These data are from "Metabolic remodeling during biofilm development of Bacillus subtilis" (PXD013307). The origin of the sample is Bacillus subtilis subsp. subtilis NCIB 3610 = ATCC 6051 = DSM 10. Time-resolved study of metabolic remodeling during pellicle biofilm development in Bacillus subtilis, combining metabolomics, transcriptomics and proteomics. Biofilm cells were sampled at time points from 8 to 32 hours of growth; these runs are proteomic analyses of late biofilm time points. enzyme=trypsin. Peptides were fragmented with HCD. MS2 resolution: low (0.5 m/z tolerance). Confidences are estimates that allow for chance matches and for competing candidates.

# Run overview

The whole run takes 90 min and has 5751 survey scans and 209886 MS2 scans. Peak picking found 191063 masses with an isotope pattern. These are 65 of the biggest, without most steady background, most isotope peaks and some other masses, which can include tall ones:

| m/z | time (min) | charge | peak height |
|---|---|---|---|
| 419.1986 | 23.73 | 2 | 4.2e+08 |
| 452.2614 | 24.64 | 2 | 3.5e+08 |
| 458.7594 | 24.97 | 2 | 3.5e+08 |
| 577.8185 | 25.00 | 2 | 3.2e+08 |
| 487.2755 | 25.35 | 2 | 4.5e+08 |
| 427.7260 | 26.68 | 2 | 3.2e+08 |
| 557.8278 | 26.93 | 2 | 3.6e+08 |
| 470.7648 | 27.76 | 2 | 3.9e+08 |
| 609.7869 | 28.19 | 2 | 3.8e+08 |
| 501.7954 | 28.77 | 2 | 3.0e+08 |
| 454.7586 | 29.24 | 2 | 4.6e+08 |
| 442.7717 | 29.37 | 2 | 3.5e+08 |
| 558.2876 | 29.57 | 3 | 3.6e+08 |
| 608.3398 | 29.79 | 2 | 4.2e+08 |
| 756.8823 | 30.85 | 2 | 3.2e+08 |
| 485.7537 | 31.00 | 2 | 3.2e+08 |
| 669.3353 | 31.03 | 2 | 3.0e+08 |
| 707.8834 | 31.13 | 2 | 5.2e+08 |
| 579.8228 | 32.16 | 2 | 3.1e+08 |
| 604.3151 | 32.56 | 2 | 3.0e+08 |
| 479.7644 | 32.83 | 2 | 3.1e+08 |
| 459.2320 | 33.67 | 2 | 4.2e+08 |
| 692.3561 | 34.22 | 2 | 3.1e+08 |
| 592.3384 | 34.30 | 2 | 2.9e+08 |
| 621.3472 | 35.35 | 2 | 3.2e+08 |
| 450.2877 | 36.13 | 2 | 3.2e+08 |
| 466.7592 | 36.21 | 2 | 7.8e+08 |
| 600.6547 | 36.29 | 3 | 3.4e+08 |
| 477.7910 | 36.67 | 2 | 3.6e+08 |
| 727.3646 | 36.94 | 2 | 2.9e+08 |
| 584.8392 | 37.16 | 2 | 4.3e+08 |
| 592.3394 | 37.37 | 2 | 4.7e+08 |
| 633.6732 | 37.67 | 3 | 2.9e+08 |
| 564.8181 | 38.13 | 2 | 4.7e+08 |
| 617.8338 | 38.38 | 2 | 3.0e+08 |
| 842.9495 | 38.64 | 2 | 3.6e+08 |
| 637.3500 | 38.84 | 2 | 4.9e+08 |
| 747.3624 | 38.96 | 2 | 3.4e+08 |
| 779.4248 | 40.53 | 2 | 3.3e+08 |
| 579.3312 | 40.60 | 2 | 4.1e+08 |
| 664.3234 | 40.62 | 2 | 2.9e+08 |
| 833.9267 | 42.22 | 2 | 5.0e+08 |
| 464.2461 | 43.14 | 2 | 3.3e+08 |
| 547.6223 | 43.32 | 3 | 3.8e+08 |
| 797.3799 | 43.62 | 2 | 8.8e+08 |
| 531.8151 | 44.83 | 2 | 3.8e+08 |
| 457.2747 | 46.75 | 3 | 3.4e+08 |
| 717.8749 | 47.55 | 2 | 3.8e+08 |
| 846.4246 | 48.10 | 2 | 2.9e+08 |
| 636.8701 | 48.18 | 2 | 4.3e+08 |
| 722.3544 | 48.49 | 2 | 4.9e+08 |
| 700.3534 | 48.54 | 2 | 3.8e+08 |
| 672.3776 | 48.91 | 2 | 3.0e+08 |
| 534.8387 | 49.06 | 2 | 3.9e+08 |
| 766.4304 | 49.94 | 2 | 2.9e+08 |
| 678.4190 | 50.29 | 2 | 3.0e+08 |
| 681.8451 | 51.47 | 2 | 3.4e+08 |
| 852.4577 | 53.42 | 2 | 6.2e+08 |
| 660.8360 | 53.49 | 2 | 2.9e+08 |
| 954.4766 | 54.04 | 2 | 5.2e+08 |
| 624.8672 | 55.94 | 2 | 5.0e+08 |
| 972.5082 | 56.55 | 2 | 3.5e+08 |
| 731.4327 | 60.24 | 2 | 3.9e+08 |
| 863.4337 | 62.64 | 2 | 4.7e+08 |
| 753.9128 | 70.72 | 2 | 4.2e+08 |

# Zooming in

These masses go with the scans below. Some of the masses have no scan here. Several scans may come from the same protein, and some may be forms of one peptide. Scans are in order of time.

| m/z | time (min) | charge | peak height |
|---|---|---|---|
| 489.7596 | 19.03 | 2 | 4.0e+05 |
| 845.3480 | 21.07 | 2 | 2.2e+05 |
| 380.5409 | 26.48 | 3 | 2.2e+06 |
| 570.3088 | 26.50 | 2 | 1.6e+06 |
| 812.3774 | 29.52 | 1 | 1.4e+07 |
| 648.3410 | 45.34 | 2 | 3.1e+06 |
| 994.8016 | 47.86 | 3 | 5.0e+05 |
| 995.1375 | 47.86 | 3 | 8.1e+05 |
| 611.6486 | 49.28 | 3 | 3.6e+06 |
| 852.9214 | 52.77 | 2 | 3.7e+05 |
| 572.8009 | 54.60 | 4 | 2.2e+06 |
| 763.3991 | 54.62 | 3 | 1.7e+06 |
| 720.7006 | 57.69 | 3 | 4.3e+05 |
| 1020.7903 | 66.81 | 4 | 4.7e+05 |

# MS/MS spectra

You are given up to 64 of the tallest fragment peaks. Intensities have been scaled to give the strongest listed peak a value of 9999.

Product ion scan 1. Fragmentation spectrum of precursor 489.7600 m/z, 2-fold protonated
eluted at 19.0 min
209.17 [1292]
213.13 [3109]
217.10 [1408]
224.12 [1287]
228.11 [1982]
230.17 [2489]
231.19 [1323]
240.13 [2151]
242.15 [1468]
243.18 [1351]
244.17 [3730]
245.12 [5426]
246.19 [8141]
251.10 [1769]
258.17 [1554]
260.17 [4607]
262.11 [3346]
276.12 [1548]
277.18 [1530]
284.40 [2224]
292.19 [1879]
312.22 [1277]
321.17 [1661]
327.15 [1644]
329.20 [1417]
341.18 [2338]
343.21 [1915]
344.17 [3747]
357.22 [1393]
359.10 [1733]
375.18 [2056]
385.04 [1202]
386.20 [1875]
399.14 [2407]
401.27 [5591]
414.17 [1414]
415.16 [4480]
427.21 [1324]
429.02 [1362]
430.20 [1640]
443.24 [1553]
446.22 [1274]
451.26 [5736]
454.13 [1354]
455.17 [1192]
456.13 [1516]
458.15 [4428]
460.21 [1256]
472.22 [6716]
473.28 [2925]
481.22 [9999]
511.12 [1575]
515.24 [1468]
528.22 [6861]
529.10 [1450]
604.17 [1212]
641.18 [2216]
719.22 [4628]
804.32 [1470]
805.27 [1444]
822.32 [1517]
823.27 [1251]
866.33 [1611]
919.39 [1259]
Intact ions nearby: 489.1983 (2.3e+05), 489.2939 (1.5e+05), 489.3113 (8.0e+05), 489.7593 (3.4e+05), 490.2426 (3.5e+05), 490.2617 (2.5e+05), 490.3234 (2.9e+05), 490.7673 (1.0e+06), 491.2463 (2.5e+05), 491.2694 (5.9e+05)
Candidates, best first:
1) RNAADIYR (0.25)
2) something unlisted (0.75)
Fragment assignments:
321.17 y2-NH3 or b6^2+
451.26 y3
511.12 b5-NH3
528.22 b5
529.10 b5 M+1
641.18 b6
804.32 b7
822.32 y7

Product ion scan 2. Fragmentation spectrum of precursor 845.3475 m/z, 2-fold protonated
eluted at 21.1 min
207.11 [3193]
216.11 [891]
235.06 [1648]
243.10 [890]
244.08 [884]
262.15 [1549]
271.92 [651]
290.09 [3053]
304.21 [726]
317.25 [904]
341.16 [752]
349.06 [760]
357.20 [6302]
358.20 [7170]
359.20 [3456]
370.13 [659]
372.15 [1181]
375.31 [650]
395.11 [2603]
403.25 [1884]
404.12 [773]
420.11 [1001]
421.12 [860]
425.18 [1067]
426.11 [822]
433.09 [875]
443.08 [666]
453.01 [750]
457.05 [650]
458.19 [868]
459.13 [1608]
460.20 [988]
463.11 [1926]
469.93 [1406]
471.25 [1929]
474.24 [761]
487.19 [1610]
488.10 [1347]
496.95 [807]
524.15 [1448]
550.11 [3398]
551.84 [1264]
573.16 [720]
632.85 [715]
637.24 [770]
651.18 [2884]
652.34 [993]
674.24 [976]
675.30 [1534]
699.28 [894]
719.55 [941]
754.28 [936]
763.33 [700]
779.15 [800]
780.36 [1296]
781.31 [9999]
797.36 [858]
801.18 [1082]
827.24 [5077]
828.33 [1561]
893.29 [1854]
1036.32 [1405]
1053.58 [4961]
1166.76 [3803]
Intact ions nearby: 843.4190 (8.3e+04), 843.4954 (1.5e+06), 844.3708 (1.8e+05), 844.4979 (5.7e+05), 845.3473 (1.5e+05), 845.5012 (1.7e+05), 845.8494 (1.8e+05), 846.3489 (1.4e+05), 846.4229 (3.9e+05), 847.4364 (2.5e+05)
Candidates, best first:
1) AYC(cam)ELC(cam)NQTSNSDK (0.99)
Fragment assignments:
207.11 a2
235.06 b2
262.15 y2
349.06 y3
395.11 b3
463.11 y4
524.15 b4
550.11 y5
637.24 b5
651.18 y6
652.34 y6 M+1
797.36 b6
893.29 y8 or b7-H2O
1036.32 y9-NH3
1053.58 y9
1166.76 y10

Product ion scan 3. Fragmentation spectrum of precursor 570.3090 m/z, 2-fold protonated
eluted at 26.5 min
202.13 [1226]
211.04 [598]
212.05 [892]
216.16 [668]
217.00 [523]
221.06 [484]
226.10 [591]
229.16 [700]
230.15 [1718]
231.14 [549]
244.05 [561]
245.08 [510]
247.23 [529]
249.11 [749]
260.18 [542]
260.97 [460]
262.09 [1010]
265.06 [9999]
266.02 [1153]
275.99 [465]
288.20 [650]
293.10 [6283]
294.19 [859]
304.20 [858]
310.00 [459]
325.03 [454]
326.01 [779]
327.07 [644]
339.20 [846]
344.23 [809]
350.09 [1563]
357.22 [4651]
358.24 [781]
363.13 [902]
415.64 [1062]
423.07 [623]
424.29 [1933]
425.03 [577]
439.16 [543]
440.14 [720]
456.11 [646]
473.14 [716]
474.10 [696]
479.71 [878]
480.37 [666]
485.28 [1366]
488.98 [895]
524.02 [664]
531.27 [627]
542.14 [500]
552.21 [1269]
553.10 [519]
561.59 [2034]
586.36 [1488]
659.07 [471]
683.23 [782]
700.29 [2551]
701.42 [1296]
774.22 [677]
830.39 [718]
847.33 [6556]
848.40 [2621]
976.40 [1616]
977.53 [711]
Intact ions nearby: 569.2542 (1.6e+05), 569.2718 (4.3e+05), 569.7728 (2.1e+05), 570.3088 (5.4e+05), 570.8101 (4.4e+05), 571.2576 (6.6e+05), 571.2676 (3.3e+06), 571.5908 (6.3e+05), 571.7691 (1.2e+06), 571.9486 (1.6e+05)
Candidates, best first:
1) YEFNTKPIK (0.99)
Fragment assignments:
260.18 y2
265.06 a2
293.10 b2
339.20 y3-H2O
357.22 y3
358.24 y3 M+1
424.29 y7^2+
440.14 b3
479.71 y8-H2O^2+
485.28 y4
586.36 y5
700.29 y6
701.42 y6 M+1
830.39 y7-NH3
847.33 y7
848.40 y7 M+1
976.40 y8 or b8-NH3

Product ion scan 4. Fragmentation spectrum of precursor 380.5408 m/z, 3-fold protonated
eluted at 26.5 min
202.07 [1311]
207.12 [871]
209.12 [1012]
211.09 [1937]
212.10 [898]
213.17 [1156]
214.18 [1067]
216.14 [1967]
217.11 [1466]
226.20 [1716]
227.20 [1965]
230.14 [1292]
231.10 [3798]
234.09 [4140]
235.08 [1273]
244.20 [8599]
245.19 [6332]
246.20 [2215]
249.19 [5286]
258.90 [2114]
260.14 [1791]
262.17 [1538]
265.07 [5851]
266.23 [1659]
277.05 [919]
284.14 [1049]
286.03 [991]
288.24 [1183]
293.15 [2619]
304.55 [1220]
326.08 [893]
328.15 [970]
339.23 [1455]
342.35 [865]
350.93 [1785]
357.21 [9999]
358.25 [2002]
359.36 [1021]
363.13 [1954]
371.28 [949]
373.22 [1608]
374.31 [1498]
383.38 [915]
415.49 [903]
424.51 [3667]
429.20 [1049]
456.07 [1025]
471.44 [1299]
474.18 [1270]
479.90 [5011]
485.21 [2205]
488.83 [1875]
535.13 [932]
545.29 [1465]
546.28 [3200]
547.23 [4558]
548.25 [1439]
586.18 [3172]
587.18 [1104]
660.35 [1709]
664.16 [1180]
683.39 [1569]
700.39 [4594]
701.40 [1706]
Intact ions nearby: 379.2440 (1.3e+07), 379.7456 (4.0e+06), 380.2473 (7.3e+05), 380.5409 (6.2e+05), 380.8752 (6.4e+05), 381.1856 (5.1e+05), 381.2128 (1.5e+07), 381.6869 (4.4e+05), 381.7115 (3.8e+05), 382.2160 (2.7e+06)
The same neutral mass as scan 3, in a different charge state and at about the same time. Shared peaks include scan 3's b2, y2, y3, y4, y6 and y7^2+.
Candidates, best first:
1) YEFNTKPIK (0.99)
Fragment assignments:
260.14 y2
265.07 a2
293.15 b2
328.15 b5^2+
339.23 y3-H2O
350.93 y6^2+
357.21 y3
358.25 y3 M+1
424.51 y7^2+
485.21 y4
700.39 y6
701.40 y6 M+1

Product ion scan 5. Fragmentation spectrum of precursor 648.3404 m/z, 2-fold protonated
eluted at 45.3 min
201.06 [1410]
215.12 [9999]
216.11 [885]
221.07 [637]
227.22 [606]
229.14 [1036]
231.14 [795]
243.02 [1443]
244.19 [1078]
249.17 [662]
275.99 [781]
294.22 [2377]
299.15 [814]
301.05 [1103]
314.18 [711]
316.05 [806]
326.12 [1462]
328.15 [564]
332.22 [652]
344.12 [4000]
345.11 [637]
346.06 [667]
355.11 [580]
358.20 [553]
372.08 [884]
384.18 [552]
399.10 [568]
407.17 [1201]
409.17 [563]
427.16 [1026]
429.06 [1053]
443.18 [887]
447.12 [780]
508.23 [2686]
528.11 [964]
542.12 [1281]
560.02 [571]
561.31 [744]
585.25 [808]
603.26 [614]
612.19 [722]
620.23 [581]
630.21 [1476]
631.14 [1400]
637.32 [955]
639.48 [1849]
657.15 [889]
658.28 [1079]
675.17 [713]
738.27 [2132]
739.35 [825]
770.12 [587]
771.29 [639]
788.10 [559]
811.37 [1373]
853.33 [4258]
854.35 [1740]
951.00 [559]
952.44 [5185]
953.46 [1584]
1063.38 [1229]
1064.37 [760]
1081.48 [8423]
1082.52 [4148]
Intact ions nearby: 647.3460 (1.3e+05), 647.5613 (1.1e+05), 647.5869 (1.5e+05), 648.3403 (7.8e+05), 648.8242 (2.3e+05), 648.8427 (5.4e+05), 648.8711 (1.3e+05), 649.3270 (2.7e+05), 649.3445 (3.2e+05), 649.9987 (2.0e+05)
Candidates, best first:
1) TLEVDTETLFK (0.99)
Fragment assignments:
215.12 b2
294.22 y2
316.05 a3
326.12 b3-H2O
344.12 b3
407.17 y3
427.16 y7^2+
443.18 b4
508.23 y4
620.23 y5-NH3
637.32 y5
639.48 prec-H2O^2+
738.27 y6
739.35 y6 M+1
771.29 b7-NH3
853.33 y7
854.35 y7 M+1
952.44 y8
953.46 y8 M+1
1081.48 y9
1082.52 y9 M+1

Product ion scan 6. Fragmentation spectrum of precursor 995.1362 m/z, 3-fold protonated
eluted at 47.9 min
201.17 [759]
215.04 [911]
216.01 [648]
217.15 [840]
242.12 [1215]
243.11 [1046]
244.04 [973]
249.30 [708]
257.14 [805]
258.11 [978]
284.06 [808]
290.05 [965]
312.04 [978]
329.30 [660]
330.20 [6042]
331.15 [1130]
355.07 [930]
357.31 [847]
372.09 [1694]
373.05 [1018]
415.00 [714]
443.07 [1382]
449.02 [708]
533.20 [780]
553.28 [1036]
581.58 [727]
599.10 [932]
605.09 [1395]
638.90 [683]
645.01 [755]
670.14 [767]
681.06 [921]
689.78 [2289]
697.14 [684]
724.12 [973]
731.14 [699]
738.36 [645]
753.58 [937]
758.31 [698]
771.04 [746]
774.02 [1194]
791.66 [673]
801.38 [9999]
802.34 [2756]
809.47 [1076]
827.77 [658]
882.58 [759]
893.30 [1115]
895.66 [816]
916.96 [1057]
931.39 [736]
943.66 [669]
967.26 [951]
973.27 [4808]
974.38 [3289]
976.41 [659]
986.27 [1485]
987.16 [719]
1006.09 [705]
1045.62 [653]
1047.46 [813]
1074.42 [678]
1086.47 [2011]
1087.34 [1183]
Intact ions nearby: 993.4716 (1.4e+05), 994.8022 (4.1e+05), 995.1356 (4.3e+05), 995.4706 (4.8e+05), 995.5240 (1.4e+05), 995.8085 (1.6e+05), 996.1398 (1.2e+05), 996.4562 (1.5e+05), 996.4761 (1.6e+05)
Candidates, best first:
1) NAADIYRNENTDLSGVYIGDPVWEDR isolated at M+1 (0.80)
2) NAADIYRNEN(deam)TDLSGVYIGDPVWEDR (0.10)
3) something unlisted (0.10)
The extra dalton could be deamidation or an isotope peak.
Fragment assignments, assuming the first:
257.14 b3
290.05 y2
355.07 b4-NH3
372.09 b4
605.09 y4
801.38 y6
802.34 y6 M+1
973.27 y8
974.38 y8 M+1
1047.46 b9
1086.47 y9
1087.34 y9 M+1

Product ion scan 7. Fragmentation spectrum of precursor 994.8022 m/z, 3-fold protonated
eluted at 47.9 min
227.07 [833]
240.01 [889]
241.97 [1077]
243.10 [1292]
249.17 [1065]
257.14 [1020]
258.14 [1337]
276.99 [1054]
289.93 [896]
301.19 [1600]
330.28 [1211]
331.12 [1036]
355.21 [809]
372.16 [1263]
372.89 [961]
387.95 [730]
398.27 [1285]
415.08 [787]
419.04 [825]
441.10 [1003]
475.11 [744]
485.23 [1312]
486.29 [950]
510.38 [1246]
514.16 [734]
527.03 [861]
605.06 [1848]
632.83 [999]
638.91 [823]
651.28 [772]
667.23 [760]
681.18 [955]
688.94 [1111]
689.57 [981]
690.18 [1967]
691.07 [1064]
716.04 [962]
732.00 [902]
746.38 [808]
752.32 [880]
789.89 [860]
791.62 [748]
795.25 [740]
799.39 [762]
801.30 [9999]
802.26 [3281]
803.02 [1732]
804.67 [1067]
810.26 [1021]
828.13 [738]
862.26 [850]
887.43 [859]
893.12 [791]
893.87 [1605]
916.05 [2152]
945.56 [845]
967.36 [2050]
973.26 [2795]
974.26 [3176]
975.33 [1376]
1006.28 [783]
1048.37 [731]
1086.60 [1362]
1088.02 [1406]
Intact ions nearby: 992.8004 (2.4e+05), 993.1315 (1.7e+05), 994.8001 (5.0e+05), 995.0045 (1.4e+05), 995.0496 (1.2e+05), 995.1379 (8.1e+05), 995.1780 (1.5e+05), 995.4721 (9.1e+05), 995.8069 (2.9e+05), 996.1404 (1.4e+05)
Candidates, best first:
1) NAADIYRNENTDLSGVYIGDPVWEDR (0.99)
Fragment assignments:
240.01 b3-NH3
257.14 b3
289.93 y2
372.16 b4
419.04 y3
485.23 b5
605.06 y4
801.30 y6
802.26 y6 M+1
973.26 y8
1086.60 y9

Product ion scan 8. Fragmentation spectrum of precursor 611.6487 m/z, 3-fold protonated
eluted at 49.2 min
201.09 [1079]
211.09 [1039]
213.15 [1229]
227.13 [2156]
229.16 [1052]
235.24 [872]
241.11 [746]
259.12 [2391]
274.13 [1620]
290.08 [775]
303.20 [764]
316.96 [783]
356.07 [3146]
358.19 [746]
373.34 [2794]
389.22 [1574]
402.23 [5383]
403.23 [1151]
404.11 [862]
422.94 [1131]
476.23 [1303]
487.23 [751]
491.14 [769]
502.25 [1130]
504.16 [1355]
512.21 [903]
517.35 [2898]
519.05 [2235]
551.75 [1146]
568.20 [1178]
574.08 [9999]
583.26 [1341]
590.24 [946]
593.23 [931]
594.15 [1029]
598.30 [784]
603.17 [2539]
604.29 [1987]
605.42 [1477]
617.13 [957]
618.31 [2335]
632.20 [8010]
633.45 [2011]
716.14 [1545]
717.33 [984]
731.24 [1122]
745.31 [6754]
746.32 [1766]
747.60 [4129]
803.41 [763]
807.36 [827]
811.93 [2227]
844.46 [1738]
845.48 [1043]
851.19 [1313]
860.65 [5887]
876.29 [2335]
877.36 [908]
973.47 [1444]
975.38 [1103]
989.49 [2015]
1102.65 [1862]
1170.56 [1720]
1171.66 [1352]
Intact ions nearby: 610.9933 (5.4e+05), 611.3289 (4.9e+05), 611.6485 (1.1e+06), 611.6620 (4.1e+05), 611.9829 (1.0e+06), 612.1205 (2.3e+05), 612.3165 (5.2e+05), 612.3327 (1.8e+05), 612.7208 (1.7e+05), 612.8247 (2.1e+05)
Candidates, best first:
1) IPEEYVEEVIDDVRK (0.99)
Fragment assignments:
211.09 b2
259.12 y4^2+
303.20 y2
373.34 y6^2+
402.23 y3
403.23 y3 M+1
422.94 y7^2+
487.23 y8^2+
517.35 y4
551.75 y9^2+
574.08 y14^3+
632.20 y5 or b5
731.24 b6
745.31 y6
746.32 y6 M+1
747.60 y12^2+
811.93 y13^2+
844.46 y7
845.48 y7 M+1
860.65 y14^2+
973.47 y8
989.49 b8
1102.65 y9

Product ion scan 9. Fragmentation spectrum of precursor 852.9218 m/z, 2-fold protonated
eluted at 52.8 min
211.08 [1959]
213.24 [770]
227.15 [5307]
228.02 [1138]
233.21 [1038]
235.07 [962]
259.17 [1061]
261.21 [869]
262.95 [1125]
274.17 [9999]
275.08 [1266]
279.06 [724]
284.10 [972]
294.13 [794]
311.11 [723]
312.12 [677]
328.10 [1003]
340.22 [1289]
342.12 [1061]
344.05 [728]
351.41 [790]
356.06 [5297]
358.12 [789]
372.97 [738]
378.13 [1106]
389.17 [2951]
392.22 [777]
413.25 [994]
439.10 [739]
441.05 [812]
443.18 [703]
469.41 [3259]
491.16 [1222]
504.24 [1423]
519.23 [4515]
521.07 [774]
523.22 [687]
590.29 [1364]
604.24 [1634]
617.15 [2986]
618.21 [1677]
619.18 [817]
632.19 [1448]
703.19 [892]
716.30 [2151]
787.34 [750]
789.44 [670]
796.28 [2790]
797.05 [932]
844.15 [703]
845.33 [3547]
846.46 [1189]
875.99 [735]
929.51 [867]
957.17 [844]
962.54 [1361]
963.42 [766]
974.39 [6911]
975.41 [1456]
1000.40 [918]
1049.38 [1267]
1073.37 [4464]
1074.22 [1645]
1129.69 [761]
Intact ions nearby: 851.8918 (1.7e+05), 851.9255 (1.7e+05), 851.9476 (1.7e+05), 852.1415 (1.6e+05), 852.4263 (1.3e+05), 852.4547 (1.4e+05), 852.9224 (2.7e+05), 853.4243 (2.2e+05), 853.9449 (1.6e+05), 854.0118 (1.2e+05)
Compared with scan 8, this peptide measures about 128.10 Da lighter. The peaks in common include that scan's b2. Shifted by that mass: scan 8's y3 to 274.17 (y2 here), y4 to 389.17 (y3 here), y6 to 617.15 (y5 here), y7 to 716.30 (y6 here), y8 to 845.33 (y7 here).
Candidates, best first:
1) IPEEYVEEVIDDVR (0.99)
Fragment assignments:
211.08 b2
274.17 y2
340.22 b3
389.17 y3
504.24 y4
604.24 a5
617.15 y5
632.19 b5
716.30 y6
787.34 y13-H2O^2+
796.28 y13^2+
845.33 y7
846.46 y7 M+1
974.39 y8
975.41 y8 M+1
1073.37 y9
1074.22 y9 M+1

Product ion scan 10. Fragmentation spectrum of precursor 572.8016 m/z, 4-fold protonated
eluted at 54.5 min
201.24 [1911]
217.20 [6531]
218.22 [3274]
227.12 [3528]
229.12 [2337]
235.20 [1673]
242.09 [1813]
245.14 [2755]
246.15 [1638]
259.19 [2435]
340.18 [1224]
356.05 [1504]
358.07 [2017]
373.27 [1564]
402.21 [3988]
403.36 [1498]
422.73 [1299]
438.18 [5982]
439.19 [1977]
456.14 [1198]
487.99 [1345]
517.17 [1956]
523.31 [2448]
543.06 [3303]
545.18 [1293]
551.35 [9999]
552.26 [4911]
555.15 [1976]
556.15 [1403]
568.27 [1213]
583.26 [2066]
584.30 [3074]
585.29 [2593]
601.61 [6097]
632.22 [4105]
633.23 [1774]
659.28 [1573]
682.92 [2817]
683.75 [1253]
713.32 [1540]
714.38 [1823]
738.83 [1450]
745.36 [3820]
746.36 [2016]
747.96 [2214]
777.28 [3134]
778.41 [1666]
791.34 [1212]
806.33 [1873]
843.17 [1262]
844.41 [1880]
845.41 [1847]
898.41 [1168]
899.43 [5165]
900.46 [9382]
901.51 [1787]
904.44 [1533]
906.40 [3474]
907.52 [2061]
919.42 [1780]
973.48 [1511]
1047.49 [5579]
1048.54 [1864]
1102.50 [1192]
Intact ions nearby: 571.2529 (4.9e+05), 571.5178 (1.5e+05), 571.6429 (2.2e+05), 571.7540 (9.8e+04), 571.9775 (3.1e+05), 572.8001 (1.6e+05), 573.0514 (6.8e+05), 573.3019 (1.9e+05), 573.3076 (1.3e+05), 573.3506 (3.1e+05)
Relative to scan 8, this peptide measures about 455.25 Da heavier. The peaks in common include that scan's y4, y4^2+, y6, y6^2+, y7, y7^2+, y8 and y9.
Candidates, best first:
1) EGIRIPEEYVEEVIDDVRK (0.99)
Fragment assignments:
259.19 y4^2+
373.27 y6^2+
402.21 y3
403.36 y3 M+1
422.73 y7^2+
438.18 b4-H2O
439.19 b4-H2O M+1
456.14 b4
517.17 y4
551.35 b5-H2O or y9^2+
601.61 y10^2+
632.22 y5
633.23 y5 M+1
682.92 y11^2+
745.36 y6
746.36 y6 M+1
777.28 b7-H2O
778.41 b7-H2O M+1
844.41 y7
906.40 b8-H2O
907.52 b8-H2O M+1
973.48 y8
1102.50 y9

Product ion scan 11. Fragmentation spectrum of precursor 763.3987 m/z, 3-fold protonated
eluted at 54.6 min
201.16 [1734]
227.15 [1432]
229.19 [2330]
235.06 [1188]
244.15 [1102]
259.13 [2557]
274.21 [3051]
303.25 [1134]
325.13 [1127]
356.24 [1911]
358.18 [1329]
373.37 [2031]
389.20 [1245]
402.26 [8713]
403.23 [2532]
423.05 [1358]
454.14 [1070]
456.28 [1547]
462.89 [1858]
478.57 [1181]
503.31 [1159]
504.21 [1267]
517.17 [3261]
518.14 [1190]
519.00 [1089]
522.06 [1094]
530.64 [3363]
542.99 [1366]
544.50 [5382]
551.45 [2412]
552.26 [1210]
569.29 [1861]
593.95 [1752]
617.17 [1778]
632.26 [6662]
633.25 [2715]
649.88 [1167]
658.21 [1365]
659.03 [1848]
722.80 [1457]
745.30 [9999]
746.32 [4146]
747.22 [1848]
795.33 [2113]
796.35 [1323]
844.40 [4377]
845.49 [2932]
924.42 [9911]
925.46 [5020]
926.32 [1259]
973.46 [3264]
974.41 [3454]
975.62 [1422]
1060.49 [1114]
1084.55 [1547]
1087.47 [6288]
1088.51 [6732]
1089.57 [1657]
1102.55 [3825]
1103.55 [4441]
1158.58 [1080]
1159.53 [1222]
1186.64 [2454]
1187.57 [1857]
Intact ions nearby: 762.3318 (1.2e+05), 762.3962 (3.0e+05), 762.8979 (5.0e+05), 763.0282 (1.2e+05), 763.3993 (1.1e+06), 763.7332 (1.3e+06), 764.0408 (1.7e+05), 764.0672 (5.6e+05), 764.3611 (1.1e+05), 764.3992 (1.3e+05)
The same neutral mass as scan 10, at another charge and at about the same time. Shared peaks include that scan's y4, y4^2+, y5, y6, y6^2+, y7, y8 and y9.
Candidates, best first:
1) EGIRIPEEYVEEVIDDVRK (0.99)
Fragment assignments:
259.13 y4^2+
303.25 y2
373.37 y6^2+
402.26 y3
403.23 y3 M+1
456.28 b4
462.89 b8^2+
517.17 y4
518.14 y4 M+1
544.50 b9^2+
569.29 b5
593.95 b10^2+
632.26 y5
633.25 y5 M+1
658.21 b11^2+
722.80 b12^2+
745.30 y6
746.32 y6 M+1
795.33 b7
796.35 b7 M+1
844.40 y7
845.49 y7 M+1
924.42 b8
925.46 b8 M+1
973.46 y8
1084.55 y9-H2O
1087.47 b9
1102.55 y9
1186.64 b10
1187.57 b10 M+1

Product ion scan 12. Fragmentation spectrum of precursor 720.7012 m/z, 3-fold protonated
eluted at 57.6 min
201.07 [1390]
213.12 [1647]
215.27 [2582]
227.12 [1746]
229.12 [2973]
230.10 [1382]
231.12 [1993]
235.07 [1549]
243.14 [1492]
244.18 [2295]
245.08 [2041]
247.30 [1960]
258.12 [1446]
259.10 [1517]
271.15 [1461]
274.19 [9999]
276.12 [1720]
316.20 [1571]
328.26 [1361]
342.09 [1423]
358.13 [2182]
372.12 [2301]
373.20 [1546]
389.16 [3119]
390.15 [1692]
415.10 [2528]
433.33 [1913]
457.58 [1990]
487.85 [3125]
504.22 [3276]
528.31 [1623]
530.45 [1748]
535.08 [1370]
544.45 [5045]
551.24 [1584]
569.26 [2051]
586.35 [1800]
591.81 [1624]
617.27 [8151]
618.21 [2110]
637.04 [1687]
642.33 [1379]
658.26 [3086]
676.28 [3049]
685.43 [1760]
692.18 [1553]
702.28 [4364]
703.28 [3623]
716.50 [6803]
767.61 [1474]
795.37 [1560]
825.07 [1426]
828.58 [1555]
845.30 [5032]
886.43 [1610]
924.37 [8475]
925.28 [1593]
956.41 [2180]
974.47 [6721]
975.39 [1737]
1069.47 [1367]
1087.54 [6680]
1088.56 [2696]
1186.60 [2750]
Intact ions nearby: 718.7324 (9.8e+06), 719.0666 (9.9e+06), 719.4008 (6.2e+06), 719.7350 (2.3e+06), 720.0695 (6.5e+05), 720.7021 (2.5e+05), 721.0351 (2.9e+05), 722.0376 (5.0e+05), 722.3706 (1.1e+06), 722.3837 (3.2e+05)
Against scan 11, the neutral mass is about 128.09 Da lighter. Recurring here: that scan's b5, b7, b8, b9, b9^2+, b10 and b11^2+. Moved by the same mass: that scan's y3 to 274.19 (y2 here), y4 to 389.16 (y3 here), y5 to 504.22 (y4 here), y6 to 617.27 (y5 here), y7 to 716.50 (y6 here).
Candidates, best first:
1) EGIRIPEEYVEEVIDDVR (0.99)
Fragment assignments:
274.19 y2
389.16 y3
487.85 y8^2+
504.22 y4
544.45 b9^2+
551.24 b5-H2O
569.26 b5
617.27 y5
618.21 y5 M+1
658.26 b11^2+
716.50 y6
795.37 b7
845.30 y7
886.43 b15^2+
924.37 b8
925.28 b8 M+1
956.41 y8-H2O
974.47 y8
975.39 y8 M+1
1069.47 b9-H2O
1087.54 b9
1088.56 b9 M+1
1186.60 b10

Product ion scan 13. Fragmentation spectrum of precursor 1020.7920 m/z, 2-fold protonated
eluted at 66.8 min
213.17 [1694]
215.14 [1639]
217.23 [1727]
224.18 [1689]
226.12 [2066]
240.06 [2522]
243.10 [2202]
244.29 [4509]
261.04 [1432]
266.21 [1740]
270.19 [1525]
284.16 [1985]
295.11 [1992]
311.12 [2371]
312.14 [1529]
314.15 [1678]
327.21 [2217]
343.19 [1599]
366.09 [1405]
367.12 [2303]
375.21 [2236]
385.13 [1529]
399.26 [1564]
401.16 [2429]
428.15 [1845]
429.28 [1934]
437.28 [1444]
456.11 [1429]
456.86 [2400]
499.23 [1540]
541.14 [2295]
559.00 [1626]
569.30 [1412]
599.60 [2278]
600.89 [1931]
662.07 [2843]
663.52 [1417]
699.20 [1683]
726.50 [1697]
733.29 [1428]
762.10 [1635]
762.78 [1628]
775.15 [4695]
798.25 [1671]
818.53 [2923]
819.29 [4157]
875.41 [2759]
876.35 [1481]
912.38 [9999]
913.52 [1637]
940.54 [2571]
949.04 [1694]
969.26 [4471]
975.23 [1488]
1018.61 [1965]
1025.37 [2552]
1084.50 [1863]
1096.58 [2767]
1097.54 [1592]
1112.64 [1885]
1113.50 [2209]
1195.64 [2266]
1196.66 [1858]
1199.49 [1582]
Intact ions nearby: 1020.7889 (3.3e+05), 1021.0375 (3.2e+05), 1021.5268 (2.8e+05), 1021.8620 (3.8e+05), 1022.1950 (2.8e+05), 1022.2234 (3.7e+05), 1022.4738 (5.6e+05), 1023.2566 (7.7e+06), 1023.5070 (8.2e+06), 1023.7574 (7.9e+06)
Candidates, best first: no peptide assigned

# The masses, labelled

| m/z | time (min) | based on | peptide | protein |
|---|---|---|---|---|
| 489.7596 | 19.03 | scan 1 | RNAADIYR (only a guess) | zpdR, if the peptide is right |
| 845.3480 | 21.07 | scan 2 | AYC(cam)ELC(cam)NQTSNSDK | zpdR |
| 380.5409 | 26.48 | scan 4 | YEFNTKPIK | zpdR |
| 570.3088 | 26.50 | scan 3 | YEFNTKPIK | zpdR |
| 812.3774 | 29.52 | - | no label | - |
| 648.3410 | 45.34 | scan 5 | TLEVDTETLFK | zpdR |
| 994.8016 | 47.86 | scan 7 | NAADIYRNENTDLSGVYIGDPVWEDR | zpdR |
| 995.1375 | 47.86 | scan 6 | NAADIYRNENTDLSGVYIGDPVWEDR isolated at M+1 (uncertain) | zpdR |
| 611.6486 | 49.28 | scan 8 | IPEEYVEEVIDDVRK | zpdR |
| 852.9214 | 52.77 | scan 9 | IPEEYVEEVIDDVR | zpdR |
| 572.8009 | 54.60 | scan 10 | EGIRIPEEYVEEVIDDVRK | zpdR |
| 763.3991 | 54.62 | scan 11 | EGIRIPEEYVEEVIDDVRK | zpdR |
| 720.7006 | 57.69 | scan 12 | EGIRIPEEYVEEVIDDVR | zpdR |
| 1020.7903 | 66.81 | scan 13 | no label | - |

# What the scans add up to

- Scans 2, 3, 4, 5, 6, 7, 8, 9, 10, 11 and 12: 8 peptides of Uncharacterized protein (zpdR, S5DTQ0). These scans cover residues 8-33, 41-60, 65-83 and 86-99 of its 121 residues. Scan 1 may belong here too.